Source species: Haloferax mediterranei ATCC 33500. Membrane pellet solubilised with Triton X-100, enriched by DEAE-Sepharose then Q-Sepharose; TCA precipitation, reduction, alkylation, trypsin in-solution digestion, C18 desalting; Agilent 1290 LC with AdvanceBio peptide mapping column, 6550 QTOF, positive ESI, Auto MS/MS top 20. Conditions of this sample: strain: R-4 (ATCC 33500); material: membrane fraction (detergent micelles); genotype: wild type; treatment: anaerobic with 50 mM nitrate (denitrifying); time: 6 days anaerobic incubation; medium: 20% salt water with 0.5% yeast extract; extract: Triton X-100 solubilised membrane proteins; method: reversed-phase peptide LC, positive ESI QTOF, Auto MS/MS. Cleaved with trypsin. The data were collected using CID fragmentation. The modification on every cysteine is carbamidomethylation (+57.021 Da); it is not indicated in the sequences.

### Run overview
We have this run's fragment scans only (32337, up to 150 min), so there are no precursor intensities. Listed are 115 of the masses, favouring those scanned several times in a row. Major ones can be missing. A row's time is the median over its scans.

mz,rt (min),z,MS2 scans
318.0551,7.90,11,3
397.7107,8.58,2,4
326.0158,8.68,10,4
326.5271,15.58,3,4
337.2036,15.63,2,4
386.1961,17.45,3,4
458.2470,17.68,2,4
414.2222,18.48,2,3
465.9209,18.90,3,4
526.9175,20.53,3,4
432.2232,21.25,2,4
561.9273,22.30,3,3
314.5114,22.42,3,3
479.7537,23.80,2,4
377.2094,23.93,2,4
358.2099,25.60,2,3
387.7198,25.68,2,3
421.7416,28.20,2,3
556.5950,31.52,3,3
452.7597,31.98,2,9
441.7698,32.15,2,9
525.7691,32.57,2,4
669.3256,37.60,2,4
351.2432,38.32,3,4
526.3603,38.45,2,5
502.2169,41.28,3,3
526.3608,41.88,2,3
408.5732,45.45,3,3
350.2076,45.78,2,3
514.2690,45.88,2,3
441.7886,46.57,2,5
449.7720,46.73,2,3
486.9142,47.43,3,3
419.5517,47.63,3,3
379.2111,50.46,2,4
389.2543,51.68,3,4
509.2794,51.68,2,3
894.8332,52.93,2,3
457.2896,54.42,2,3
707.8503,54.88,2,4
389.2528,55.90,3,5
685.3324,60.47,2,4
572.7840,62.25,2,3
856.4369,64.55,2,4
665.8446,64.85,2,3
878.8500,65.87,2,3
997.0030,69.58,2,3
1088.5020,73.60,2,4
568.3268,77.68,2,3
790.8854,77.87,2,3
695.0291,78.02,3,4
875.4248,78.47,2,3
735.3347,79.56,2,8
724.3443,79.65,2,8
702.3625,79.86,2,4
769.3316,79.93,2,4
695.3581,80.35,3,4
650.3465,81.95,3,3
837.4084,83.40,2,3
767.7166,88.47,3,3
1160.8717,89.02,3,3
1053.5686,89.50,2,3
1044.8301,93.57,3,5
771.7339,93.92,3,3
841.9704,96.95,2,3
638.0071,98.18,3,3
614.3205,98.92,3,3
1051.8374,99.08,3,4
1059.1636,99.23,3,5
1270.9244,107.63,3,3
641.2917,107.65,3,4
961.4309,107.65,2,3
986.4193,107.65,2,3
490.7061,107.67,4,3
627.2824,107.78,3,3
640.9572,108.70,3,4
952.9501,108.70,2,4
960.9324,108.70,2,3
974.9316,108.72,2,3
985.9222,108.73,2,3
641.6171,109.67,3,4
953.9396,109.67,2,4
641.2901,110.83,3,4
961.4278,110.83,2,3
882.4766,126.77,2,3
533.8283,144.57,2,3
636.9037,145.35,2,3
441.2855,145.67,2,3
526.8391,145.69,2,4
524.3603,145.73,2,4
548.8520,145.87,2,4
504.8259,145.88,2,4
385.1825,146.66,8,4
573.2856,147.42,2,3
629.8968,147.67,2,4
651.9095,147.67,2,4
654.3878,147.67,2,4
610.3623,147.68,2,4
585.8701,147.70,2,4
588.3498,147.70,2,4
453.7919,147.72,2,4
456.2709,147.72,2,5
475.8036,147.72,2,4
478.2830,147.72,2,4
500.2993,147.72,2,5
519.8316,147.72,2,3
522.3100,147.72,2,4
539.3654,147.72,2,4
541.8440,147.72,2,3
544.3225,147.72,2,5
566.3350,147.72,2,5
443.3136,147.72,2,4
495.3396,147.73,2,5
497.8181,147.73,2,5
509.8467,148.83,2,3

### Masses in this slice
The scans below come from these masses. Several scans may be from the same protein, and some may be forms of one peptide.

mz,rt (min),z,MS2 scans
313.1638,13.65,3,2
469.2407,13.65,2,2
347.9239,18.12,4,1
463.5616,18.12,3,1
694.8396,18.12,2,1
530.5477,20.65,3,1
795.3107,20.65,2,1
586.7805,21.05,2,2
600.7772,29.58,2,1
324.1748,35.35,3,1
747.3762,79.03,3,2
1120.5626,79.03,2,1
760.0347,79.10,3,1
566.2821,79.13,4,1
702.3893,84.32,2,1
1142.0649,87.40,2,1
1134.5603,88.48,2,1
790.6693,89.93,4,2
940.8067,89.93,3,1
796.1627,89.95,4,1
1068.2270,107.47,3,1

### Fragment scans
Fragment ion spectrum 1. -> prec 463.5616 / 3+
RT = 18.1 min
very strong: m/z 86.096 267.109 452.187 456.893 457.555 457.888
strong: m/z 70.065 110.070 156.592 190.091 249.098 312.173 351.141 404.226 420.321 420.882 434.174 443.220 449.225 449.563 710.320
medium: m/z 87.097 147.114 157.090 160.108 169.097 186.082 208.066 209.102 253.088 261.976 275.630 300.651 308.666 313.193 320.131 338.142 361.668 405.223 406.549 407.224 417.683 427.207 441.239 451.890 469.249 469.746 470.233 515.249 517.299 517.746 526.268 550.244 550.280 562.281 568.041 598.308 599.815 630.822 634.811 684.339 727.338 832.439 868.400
Possible identities:
1. EHANPLEK[+43.0058]DHR: good
From: NADH dehydrogenase, subunit CD (Ubiquinone) (nuoCD, I3R386)
Ion assignments:
312.173,y2
156.592,y2 2+
427.207,y3
598.308,y4
727.338,y5
469.249,y7 2+
526.268,y8 2+
267.109,b2
338.142,b3
452.187,b4
710.320,y5-NH3
517.746,y8-NH3 2+
249.098,b2-H2O
320.131,b3-H2O
434.174,b4-H2O
457.555,p-H2O 3+
457.888,p-NH3 3+
209.102,int HA
70.065,imm(P)
86.096,imm(L/I)
110.070,imm(H)
469.746,y7 2+ isotope

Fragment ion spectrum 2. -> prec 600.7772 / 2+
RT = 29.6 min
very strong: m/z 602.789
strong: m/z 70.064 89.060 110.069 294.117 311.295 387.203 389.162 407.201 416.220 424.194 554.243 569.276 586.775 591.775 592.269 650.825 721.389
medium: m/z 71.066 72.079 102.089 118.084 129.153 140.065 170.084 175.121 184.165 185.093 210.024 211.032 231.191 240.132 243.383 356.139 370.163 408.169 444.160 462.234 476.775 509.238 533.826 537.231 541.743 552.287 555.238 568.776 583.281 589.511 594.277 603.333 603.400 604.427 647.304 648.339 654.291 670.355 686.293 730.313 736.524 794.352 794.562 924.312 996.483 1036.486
Possible identities:
1. [+27.9949]-HQIM[+15.9949]PYPDR: fair
From: NADH dehydrogenase, subunit CD (Ubiquinone) (nuoCD, I3R386), if the peptide is right
Ion assignments:
175.121,y1
387.203,y3
647.304,y5
794.352,y6
294.117,b2
407.201,b3
554.243,b4
389.162,y6-NH3 2+
509.238,y8-H2O 2+
568.776,p-CH4SO 2+
591.775,p-H2O 2+
592.269,p-NH3 2+
70.064,imm(P)
110.069,imm(H)

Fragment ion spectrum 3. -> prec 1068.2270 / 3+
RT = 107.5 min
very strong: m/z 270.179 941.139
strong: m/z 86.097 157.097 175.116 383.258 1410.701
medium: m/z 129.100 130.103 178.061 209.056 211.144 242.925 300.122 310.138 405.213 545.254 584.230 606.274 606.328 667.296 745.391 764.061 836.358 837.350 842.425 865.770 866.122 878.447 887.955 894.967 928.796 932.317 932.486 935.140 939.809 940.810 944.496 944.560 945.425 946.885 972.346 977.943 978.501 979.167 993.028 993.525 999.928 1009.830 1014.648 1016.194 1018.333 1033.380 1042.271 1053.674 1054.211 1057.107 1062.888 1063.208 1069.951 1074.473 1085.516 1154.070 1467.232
Possible identities:
1. [+43.0058]-ILLPETWQGHPLGLDYDQERPQIATLR: tentative
From: NADH dehydrogenase, subunit CD (Ubiquinone) (nuoCD, I3R386), if the peptide is right
Ion assignments:
175.116,y1
745.391,y12 2+
887.955,y15 2+
944.496,y16 2+
993.028,y17 2+
1410.701,y24 2+
1467.232,y25 2+
978.501,y25 3+
1016.194,y26 3+
157.097,b1
270.179,b2
383.258,b3
129.100,a1
86.097,imm(L/I)
993.525,y17 2+ isotope

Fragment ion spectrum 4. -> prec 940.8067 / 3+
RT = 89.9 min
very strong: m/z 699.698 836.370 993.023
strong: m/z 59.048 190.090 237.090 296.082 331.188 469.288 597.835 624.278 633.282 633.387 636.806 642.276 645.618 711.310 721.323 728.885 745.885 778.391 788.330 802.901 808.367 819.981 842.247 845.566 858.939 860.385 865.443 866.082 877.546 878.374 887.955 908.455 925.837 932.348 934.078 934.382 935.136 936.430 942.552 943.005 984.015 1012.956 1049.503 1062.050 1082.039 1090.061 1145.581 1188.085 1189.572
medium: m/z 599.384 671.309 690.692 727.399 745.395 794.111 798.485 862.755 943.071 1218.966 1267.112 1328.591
Possible identities:
1. PETWQGHPLGLDYDQERPQIATLR: good
From: NADH dehydrogenase, subunit CD (Ubiquinone) (nuoCD, I3R386)
Ion assignments:
798.485,y7
745.395,y12 2+
802.901,y13 2+
887.955,y15 2+
993.023,y17 2+
1090.061,y19 2+
865.443,y22 3+
908.455,y23 3+
642.276,b5
836.370,b7
1267.112,b22 2+
469.288,y8-NH3 2+
597.835,y10-NH3 2+
984.015,y17-H2O 2+
1145.581,y20-NH3 2+
624.278,b5-H2O
860.385,b15-H2O 2+
808.367,a7
935.136,p-NH3 3+

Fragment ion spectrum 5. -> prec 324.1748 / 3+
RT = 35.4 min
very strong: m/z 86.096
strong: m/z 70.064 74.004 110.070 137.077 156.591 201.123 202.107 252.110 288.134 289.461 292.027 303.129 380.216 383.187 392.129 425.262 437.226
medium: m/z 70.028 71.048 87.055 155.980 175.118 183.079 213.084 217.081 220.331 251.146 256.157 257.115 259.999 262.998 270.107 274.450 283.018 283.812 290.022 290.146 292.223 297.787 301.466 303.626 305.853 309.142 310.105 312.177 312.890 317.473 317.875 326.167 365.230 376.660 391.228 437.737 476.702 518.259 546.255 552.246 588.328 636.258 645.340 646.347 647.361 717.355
Possible identities:
1. PDIGYLHR: tentative
2. PDIGYIHR: tentative
These differ only by I and L, which have the same mass.
From: NADH dehydrogenase, subunit CD (Ubiquinone) (nuoCD, I3R386)
Ion assignments (first sequence):
175.118,y1
312.177,y2
156.591,y2 2+
425.262,y3
588.328,y4
645.340,y5
437.226,y7 2+
213.084,b2
326.167,b3
383.187,b4
546.255,b5
518.259,a5
70.064,imm(P)
86.096,imm(L/I)
110.070,imm(H)

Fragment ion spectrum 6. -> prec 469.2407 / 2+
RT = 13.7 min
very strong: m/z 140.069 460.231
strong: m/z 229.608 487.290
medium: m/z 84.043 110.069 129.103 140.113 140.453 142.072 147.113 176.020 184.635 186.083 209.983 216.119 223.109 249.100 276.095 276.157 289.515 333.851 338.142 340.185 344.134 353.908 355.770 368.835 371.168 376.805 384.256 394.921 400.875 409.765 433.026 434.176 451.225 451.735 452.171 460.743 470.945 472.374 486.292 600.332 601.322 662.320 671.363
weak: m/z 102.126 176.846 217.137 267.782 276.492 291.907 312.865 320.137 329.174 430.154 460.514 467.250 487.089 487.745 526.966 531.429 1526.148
Possible identities:
1. EHANPLEK: firm
From: NADH dehydrogenase, subunit CD (Ubiquinone) (nuoCD, I3R386)
Ion assignments:
147.113,y1
276.157,y2
486.292,y4
600.332,y5
671.363,y6
338.142,b3
662.320,b6
249.100,b2-H2O
320.137,b3-H2O
434.176,b4-H2O
460.231,p-H2O 2+
340.185,int PLE
84.043,imm(E-H2O)
110.069,imm(H)

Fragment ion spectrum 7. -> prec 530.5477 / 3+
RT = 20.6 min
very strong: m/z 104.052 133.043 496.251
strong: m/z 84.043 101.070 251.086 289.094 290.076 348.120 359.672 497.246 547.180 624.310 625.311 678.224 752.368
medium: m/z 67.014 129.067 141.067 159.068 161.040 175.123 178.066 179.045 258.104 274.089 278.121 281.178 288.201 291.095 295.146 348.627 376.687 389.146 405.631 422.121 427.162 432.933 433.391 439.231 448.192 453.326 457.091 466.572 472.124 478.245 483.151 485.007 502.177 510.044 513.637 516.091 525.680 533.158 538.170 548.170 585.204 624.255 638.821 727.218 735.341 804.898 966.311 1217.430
Possible identities:
1. CEEQMCQQGTYR: good
From: NADH dehydrogenase, subunit CD (Ubiquinone) (nuoCD, I3R386)
Ion assignments:
439.231,y3
496.251,y4
624.310,y5
752.368,y6
376.687,y6 2+
547.180,b4
678.224,b5
966.311,b7
478.245,y4-H2O
735.341,y6-NH3
448.192,y7-NH3 2+
133.043,a1
389.146,int EQM
84.043,imm(E-H2O)
101.070,imm(Q)
104.052,imm(M)

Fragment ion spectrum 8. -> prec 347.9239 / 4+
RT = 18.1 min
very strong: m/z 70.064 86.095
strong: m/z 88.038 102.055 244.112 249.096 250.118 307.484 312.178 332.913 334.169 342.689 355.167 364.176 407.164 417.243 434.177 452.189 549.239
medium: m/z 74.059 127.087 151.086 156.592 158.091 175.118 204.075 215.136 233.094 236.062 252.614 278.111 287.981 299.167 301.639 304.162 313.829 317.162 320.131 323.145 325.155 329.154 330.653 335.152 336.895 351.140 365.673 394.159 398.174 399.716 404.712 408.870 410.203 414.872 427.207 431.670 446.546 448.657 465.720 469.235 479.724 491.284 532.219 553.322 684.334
Same neutral mass as scan 1, at another charge and at about the same time. The peaks in common include scan 1's b4, y2, y2 2+ and y3.
Possible identities:
1. EHANPLEK[+43.0058]DHR: good
From: NADH dehydrogenase, subunit CD (Ubiquinone) (nuoCD, I3R386)
Ion assignments:
175.118,y1
312.178,y2
156.592,y2 2+
427.207,y3
364.176,y5 2+
452.189,b4
549.239,b5
158.091,y1-NH3
355.167,y5-H2O 2+
249.096,b2-H2O
320.131,b3-H2O
434.177,b4-H2O
532.219,b5-NH3
102.055,a1
323.145,int HAN
70.064,imm(P)
86.095,imm(L/I)
88.038,imm(D)

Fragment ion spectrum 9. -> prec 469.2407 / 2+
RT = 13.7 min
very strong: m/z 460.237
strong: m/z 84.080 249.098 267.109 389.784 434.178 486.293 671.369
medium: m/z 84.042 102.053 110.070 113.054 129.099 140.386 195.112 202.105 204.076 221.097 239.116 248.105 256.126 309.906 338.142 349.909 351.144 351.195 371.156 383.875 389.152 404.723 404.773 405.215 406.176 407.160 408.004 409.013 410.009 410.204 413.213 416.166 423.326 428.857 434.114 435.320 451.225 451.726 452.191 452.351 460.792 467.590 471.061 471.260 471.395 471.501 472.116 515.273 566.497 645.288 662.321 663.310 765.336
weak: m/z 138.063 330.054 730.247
Same precursor as scan 6 and at about the same time. Shared peaks include that scan's b3, b6, y4 and y6.
Possible identities:
1. EHANPLEK: firm
From: NADH dehydrogenase, subunit CD (Ubiquinone) (nuoCD, I3R386)
Ion assignments:
486.293,y4
671.369,y6
404.723,y7 2+
267.109,b2
338.142,b3
452.191,b4
662.321,b6
249.098,b2-H2O
434.178,b4-H2O
645.288,b6-NH3
239.116,a2
460.237,p-H2O 2+
84.080,imm(K-NH3)
110.070,imm(H)

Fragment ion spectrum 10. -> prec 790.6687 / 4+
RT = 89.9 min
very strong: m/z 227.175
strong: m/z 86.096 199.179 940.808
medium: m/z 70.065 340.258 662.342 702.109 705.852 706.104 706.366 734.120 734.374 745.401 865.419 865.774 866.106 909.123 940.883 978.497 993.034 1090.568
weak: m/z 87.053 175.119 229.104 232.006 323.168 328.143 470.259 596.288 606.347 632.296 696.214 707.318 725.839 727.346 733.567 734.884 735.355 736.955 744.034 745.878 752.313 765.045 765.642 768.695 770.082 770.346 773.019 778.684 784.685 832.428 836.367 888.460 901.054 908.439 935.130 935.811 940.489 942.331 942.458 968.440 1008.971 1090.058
Against scan 4, the neutral mass is about 339.25 Da heavier. Shared peaks include that scan's y12 2+, y17 2+, y19 2+ and y23 3+.
Possible identities:
1. ILLPETWQGHPLGLDYDQERPQIATLR: good
From: NADH dehydrogenase, subunit CD (Ubiquinone) (nuoCD, I3R386)
Ion assignments:
175.119,y1
606.347,y10 2+
745.401,y12 2+
993.034,y17 2+
662.342,y17 3+
1090.058,y19 2+
908.439,y23 3+
940.808,y24 3+
705.852,y24 4+
978.497,y25 3+
227.175,b2
340.258,b3
199.179,a2
70.065,imm(P)
86.096,imm(L/I)
706.104,y24 4+ isotope
1090.568,y19 2+ isotope

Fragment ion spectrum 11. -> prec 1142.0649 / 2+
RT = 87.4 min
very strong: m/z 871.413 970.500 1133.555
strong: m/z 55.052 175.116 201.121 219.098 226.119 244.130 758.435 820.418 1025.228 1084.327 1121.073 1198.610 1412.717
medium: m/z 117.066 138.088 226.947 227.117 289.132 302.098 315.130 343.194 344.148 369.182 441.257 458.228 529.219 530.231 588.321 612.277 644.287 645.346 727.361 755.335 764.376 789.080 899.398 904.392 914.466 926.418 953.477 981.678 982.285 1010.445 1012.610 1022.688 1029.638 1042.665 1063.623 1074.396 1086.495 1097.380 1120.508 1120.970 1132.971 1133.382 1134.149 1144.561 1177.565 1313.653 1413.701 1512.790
Possible identities:
1. [+43.0058]-TVVDGEQVVDLDPDIGYLHR: good
From: NADH dehydrogenase, subunit CD (Ubiquinone) (nuoCD, I3R386)
Ion assignments:
175.116,y1
588.321,y4
645.346,y5
758.435,y6
1313.653,y11
1412.717,y12
820.418,y14 2+
244.130,b2
343.194,b3
458.228,b4
644.287,b6
871.413,b8
970.500,b9
1198.610,b11
953.477,y8-NH3
226.119,b2-H2O
755.335,b7-NH3
117.066,a1
1133.555,p-NH3 2+
302.098,int DGE
315.130,int GEQ
344.148,int DLD

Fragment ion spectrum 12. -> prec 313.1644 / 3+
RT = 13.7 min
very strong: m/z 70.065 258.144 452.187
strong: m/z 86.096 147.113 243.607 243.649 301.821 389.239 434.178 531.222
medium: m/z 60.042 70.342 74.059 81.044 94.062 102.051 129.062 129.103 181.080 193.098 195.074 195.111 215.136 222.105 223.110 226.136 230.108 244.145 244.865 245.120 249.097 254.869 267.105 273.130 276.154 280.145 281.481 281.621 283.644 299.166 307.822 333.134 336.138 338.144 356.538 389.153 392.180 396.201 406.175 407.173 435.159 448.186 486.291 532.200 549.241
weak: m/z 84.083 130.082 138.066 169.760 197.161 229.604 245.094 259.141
The same neutral mass as scan 6, at another charge and at about the same time. Recurring here: that scan's b3, y1, y2 and y4.
Possible identities:
1. EHANPLEK: firm
From: NADH dehydrogenase, subunit CD (Ubiquinone) (nuoCD, I3R386)
Ion assignments:
147.113,y1
276.154,y2
389.239,y3
486.291,y4
243.649,y4 2+
267.105,b2
338.144,b3
452.187,b4
549.241,b5
129.103,y1-H2O
258.144,y2-H2O
396.201,y7-NH3 2+
249.097,b2-H2O
434.178,b4-H2O
435.159,b4-NH3
531.222,b5-H2O
70.065,imm(P)
86.096,imm(L/I)

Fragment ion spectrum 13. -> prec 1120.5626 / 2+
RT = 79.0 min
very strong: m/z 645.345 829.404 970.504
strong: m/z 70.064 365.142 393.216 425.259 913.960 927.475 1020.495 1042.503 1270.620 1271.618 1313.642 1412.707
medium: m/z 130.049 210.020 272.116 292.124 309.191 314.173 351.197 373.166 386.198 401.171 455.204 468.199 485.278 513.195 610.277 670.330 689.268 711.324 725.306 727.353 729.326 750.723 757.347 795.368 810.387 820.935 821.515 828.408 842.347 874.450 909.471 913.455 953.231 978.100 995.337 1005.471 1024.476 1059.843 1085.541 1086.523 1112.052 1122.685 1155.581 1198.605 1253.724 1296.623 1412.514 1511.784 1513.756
Against scan 11, the neutral mass is about 43.00 Da lighter. Recurring here: that scan's y5, y11 and y12. Shifted by that mass: scan 11's b8 to 828.408, b9 to 927.475, b11 to 1155.581.
Possible identities:
1. TVVDGEQVVDLDPDIGYLHR: firm
From: NADH dehydrogenase, subunit CD (Ubiquinone) (nuoCD, I3R386)
Ion assignments:
425.259,y3
645.345,y5
970.504,y8
1085.541,y9
1198.605,y10
1313.642,y11
1412.707,y12
1511.784,y13
913.455,y16 2+
1020.495,y18 2+
828.408,b8
927.475,b9
1042.503,b10
1155.581,b11
1270.620,b12
1296.623,y11-NH3
711.324,b7-H2O
810.387,b8-H2O
909.471,b9-H2O
1024.476,b10-H2O
1112.052,p-NH3 2+
314.173,int VVD
70.064,imm(P)
913.960,y16 2+ isotope
1271.618,b12 isotope

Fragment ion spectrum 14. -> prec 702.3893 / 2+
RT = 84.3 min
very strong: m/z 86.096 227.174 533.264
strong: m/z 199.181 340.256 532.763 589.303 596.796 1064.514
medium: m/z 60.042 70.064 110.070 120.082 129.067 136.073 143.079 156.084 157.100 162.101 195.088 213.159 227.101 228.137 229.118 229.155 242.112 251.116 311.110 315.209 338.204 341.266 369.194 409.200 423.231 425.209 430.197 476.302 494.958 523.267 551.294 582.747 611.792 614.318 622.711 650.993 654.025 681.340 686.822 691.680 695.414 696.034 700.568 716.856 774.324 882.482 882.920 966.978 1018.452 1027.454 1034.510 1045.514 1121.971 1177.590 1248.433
Possible identities:
1. ILLPETWQGHPL: firm
From: NADH dehydrogenase, subunit CD (Ubiquinone) (nuoCD, I3R386)
Ion assignments:
229.155,y2
423.231,y4
551.294,y5
369.194,y6 2+
1064.514,y9
532.763,y9 2+
1177.590,y10
589.303,y10 2+
227.174,b2
340.256,b3
199.181,a2
195.088,int GH
227.101,int PE
70.064,imm(P)
86.096,imm(L/I)
110.070,imm(H)

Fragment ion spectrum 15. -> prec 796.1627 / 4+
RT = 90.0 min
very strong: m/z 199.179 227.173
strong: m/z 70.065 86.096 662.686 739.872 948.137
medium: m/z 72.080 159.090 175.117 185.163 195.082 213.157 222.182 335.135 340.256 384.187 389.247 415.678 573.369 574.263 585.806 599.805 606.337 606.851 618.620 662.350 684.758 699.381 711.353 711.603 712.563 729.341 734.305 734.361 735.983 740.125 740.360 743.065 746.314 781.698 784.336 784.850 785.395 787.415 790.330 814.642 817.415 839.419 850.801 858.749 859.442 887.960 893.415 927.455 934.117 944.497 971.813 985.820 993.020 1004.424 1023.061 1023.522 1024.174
Possible identities:
1. ILLPETWQGHPLGLDYDQERPQIATLR with a sodium ion in place of a proton (+21.982 Da); the site is not settled: tentative
From: NADH dehydrogenase, subunit CD (Ubiquinone) (nuoCD, I3R386), if the peptide is right
Ion assignments:
175.117,y1
389.247,y3
573.369,y5
606.337,y10 2+
859.442,y14 2+
887.960,y15 2+
944.497,y16 2+
993.020,y17 2+
662.350,y17 3+
948.137,y24 3+
711.353,y24 4+
985.820,y25 3+
1023.522,y26 3+
227.173,b2
340.256,b3
199.179,a2
70.065,imm(P)
86.096,imm(L/I)
159.090,imm(W)
711.603,y24 4+ isotope

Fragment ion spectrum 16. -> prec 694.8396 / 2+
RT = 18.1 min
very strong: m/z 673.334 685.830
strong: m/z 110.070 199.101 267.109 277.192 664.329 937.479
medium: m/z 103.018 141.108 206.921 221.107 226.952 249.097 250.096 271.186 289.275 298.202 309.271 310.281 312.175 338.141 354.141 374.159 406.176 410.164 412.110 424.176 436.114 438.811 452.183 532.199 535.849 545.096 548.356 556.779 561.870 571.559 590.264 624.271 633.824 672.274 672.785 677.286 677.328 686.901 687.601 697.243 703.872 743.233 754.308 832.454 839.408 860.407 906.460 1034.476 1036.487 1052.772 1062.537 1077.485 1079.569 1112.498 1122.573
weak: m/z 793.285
Same neutral mass and time as scan 1, whose b2, b3, b4 and y2 are here too. So it is probably the same peptide, although on its own this scan gives no match.
Possible identities: unassigned

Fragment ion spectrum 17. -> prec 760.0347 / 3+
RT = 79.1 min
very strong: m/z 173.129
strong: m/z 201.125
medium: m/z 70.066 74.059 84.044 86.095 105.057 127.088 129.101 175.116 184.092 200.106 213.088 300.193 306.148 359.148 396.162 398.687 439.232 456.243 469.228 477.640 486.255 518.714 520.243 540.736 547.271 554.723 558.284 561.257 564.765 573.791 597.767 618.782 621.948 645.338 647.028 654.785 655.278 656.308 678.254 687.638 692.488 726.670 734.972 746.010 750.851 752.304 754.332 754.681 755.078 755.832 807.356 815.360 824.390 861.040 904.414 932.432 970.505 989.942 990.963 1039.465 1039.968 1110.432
Possible identities:
1. TVVDGEQVVDLDPDIGYLHR + a potassium ion in place of a proton (+37.956 Da) (site open): tentative
From: NADH dehydrogenase, subunit CD (Ubiquinone) (nuoCD, I3R386), if the peptide is right
Ion assignments:
175.116,y1
645.338,y5
970.505,y8
932.432,y16 2+
989.942,y17 2+
1039.465,y18 2+
201.125,b2
300.193,b3
74.059,a1
173.129,a2
456.243,int EQVV
70.066,imm(P)
84.044,imm(E-H2O)
86.095,imm(L/I)
1039.968,y18 2+ isotope

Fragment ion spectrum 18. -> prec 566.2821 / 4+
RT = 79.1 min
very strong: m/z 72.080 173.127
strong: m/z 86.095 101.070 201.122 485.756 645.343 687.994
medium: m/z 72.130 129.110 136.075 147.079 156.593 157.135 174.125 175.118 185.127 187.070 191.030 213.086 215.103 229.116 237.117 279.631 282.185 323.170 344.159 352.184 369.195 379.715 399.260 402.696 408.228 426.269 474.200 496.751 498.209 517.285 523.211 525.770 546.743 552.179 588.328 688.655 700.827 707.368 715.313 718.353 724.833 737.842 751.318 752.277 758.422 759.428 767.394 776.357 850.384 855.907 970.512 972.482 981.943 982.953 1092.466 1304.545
Possible identities:
1. TVVDGEQVVDLDPDIGYLHR with a sodium ion in place of a proton (+21.982 Da) (unlocalised): tentative
From: NADH dehydrogenase, subunit CD (Ubiquinone) (nuoCD, I3R386), if the peptide is right
Ion assignments:
175.118,y1
156.593,y2 2+
588.328,y4
645.343,y5
323.170,y5 2+
758.422,y6
379.715,y6 2+
970.512,y8
485.756,y8 2+
767.394,y13 2+
981.943,y17 2+
687.994,y18 3+
201.122,b2
408.228,y3-NH3
282.185,b3-H2O
173.127,a2
187.070,int GE
213.086,int DP
215.103,int VD
229.116,int LD
72.080,imm(V)
86.095,imm(L/I)
101.070,imm(Q)
136.075,imm(Y)

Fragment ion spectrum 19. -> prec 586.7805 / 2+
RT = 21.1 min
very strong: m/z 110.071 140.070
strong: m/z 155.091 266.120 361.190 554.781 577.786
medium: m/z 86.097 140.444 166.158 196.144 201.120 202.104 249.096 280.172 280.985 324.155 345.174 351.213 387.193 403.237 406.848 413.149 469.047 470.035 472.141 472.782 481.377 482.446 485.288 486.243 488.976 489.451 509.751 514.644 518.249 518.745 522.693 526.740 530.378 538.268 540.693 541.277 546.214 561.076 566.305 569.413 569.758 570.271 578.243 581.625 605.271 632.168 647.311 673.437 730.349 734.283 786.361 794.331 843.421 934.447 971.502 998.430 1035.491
Possible identities:
1. HQIM[+15.9949]PYPDR: firm
From: NADH dehydrogenase, subunit CD (Ubiquinone) (nuoCD, I3R386)
Ion assignments:
387.193,y3
647.311,y5
324.155,y5 2+
794.331,y6
1035.491,y8
518.249,y8 2+
266.120,b2
786.361,b6
998.430,b8
730.349,y6-CH4SO
486.243,y8-CH4SO 2+
249.096,b2-NH3
361.190,b3-H2O
605.271,b5-H2O
351.213,a3
86.097,imm(L/I)
110.071,imm(H)

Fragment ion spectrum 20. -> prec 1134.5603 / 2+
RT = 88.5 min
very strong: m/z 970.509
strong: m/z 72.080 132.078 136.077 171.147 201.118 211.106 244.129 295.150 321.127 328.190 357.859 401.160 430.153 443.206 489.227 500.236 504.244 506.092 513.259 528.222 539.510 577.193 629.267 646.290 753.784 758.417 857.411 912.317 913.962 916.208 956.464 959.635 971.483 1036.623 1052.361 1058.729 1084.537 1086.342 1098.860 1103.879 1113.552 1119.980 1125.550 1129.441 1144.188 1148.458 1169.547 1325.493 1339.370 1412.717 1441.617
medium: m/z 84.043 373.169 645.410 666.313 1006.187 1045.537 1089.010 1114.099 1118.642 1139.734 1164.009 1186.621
Possible identities:
1. [+27.9949]-TVVDGEQVVDLDPDIGYLHR: tentative
From: NADH dehydrogenase, subunit CD (Ubiquinone) (nuoCD, I3R386), if the peptide is right
Ion assignments:
758.417,y6
970.509,y8
1412.717,y12
328.190,b3
443.206,b4
500.236,b5
629.267,b6
295.150,y2-NH3
211.106,b2-H2O
1125.550,p-H2O 2+
430.153,int DGEQ
72.080,imm(V)
84.043,imm(E-H2O)
136.077,imm(Y)

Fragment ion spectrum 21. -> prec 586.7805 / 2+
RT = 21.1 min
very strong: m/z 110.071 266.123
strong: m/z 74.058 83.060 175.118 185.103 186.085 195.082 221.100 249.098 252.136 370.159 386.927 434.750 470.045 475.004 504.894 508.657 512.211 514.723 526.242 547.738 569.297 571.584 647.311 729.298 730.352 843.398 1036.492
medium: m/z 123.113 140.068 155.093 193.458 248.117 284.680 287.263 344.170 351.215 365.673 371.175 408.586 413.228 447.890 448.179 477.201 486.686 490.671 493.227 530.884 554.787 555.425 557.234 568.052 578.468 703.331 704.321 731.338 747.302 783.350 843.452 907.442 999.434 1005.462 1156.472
Possible identities:
1. HQIM[+15.9949]PYPDR: good
From: NADH dehydrogenase, subunit CD (Ubiquinone) (nuoCD, I3R386)
Ion assignments:
175.118,y1
647.311,y5
266.123,b2
526.242,b4
730.352,y6-CH4SO
249.098,b2-NH3
351.215,a3
110.071,imm(H)

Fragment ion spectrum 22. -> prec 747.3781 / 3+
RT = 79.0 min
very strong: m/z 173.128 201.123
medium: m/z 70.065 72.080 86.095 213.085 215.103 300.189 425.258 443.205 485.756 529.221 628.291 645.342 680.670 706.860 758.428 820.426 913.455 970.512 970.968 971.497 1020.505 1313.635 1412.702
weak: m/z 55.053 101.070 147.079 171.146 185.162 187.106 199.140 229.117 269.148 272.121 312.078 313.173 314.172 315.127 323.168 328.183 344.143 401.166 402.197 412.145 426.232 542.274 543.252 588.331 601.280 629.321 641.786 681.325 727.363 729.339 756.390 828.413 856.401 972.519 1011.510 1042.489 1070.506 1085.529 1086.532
Same neutral mass as scan 13, at another charge and at about the same time. Recurring here: that scan's y3, y5, y8, y9, y11, y12, y16 2+ and y18 2+.
Possible identities:
1. TVVDGEQVVDLDPDIGYLHR: firm
From: NADH dehydrogenase, subunit CD (Ubiquinone) (nuoCD, I3R386)
Ion assignments:
425.258,y3
588.331,y4
645.342,y5
758.428,y6
970.512,y8
485.756,y8 2+
1085.529,y9
1313.635,y11
1412.702,y12
706.860,y12 2+
756.390,y13 2+
820.426,y14 2+
913.455,y16 2+
970.968,y17 2+
1020.505,y18 2+
680.670,y18 3+
201.123,b2
300.189,b3
601.280,b6
729.339,b7
828.413,b8
1042.489,b10
1011.510,y18-H2O 2+
173.128,a2
187.106,int VD-CO
213.085,int DP
215.103,int VD
229.117,int DL
272.121,int VDG
314.172,int VVD
315.127,int GEQ
328.183,int VDL
344.143,int DLD
401.166,int VDGE
70.065,imm(P)
72.080,imm(V)
86.095,imm(L/I)
101.070,imm(Q)
1086.532,y9 isotope

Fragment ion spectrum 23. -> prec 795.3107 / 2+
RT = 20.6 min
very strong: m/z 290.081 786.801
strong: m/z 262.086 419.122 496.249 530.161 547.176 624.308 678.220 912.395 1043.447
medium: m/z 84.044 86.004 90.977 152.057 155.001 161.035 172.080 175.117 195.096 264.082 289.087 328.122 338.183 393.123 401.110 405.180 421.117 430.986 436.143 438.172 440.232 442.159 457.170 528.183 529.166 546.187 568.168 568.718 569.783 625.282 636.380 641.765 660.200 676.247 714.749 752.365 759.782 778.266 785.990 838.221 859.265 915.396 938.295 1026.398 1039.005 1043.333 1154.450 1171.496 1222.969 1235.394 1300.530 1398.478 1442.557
Same neutral mass as scan 7, at another charge and at about the same time. The peaks in common include scan 7's b4, b5, y4, y5 and y6.
Possible identities:
1. CEEQMCQQGTYR: firm
From: NADH dehydrogenase, subunit CD (Ubiquinone) (nuoCD, I3R386)
Ion assignments:
175.117,y1
338.183,y2
496.249,y4
624.308,y5
752.365,y6
912.395,y7
1043.447,y8
1171.496,y9
1300.530,y10
290.081,b2
419.122,b3
547.176,b4
678.220,b5
1026.398,y8-NH3
641.765,y10-H2O 2+
401.110,b3-H2O
529.166,b4-H2O
530.161,b4-NH3
660.200,b5-H2O
1235.394,b10-NH3
1398.478,b11-NH3
262.086,a2
786.801,p-NH3 2+
84.044,imm(E-H2O)

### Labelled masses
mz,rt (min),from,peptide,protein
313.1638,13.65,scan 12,EHANPLEK,nuoCD
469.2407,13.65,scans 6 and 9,EHANPLEK,nuoCD
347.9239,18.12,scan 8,EHANPLEK[+43.0058]DHR,nuoCD
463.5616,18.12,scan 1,EHANPLEK[+43.0058]DHR,nuoCD
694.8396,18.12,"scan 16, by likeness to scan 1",EHANPLEK[+43.0058]DHR,nuoCD
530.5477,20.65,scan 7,CEEQMCQQGTYR,nuoCD
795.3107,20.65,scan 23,CEEQMCQQGTYR,nuoCD
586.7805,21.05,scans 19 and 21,HQIM[+15.9949]PYPDR,nuoCD
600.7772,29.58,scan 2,[+27.9949]-HQIM[+15.9949]PYPDR (uncertain),"nuoCD, if the peptide is right"
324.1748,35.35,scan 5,PDIGYLHR (I or L uncertain),nuoCD
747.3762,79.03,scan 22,TVVDGEQVVDLDPDIGYLHR,nuoCD
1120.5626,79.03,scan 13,TVVDGEQVVDLDPDIGYLHR,nuoCD
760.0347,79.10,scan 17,"TVVDGEQVVDLDPDIGYLHR, carrying a potassium ion in place of a proton (+37.956 Da) at an undetermined site (only a guess)","nuoCD, if the peptide is right"
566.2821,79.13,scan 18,"TVVDGEQVVDLDPDIGYLHR, carrying a sodium ion in place of a proton (+21.982 Da) at an undetermined site (only a guess)","nuoCD, if the peptide is right"
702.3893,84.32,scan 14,ILLPETWQGHPL,nuoCD
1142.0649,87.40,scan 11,[+43.0058]-TVVDGEQVVDLDPDIGYLHR,nuoCD
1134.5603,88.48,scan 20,[+27.9949]-TVVDGEQVVDLDPDIGYLHR (only a guess),"nuoCD, if the peptide is right"
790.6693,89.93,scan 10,ILLPETWQGHPLGLDYDQERPQIATLR,nuoCD
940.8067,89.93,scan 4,PETWQGHPLGLDYDQERPQIATLR,nuoCD
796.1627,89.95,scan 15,"ILLPETWQGHPLGLDYDQERPQIATLR plus a sodium ion in place of a proton (+21.982 Da), site not determined (only a guess)","nuoCD, if the peptide is right"
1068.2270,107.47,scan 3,[+43.0058]-ILLPETWQGHPLGLDYDQERPQIATLR (only a guess),"nuoCD, if the peptide is right"

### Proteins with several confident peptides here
- Scans 1, 4, 5, 6, 7, 8, 9, 10, 11, 12, 13, 14, 19, 21, 22 and 23: 9 peptides of NADH dehydrogenase, subunit CD (Ubiquinone) (nuoCD, I3R386). These scans cover residues 142-179 and 205-245 of its 557 residues. Scans 2, 3, 15, 17, 18 and 20 may belong here too.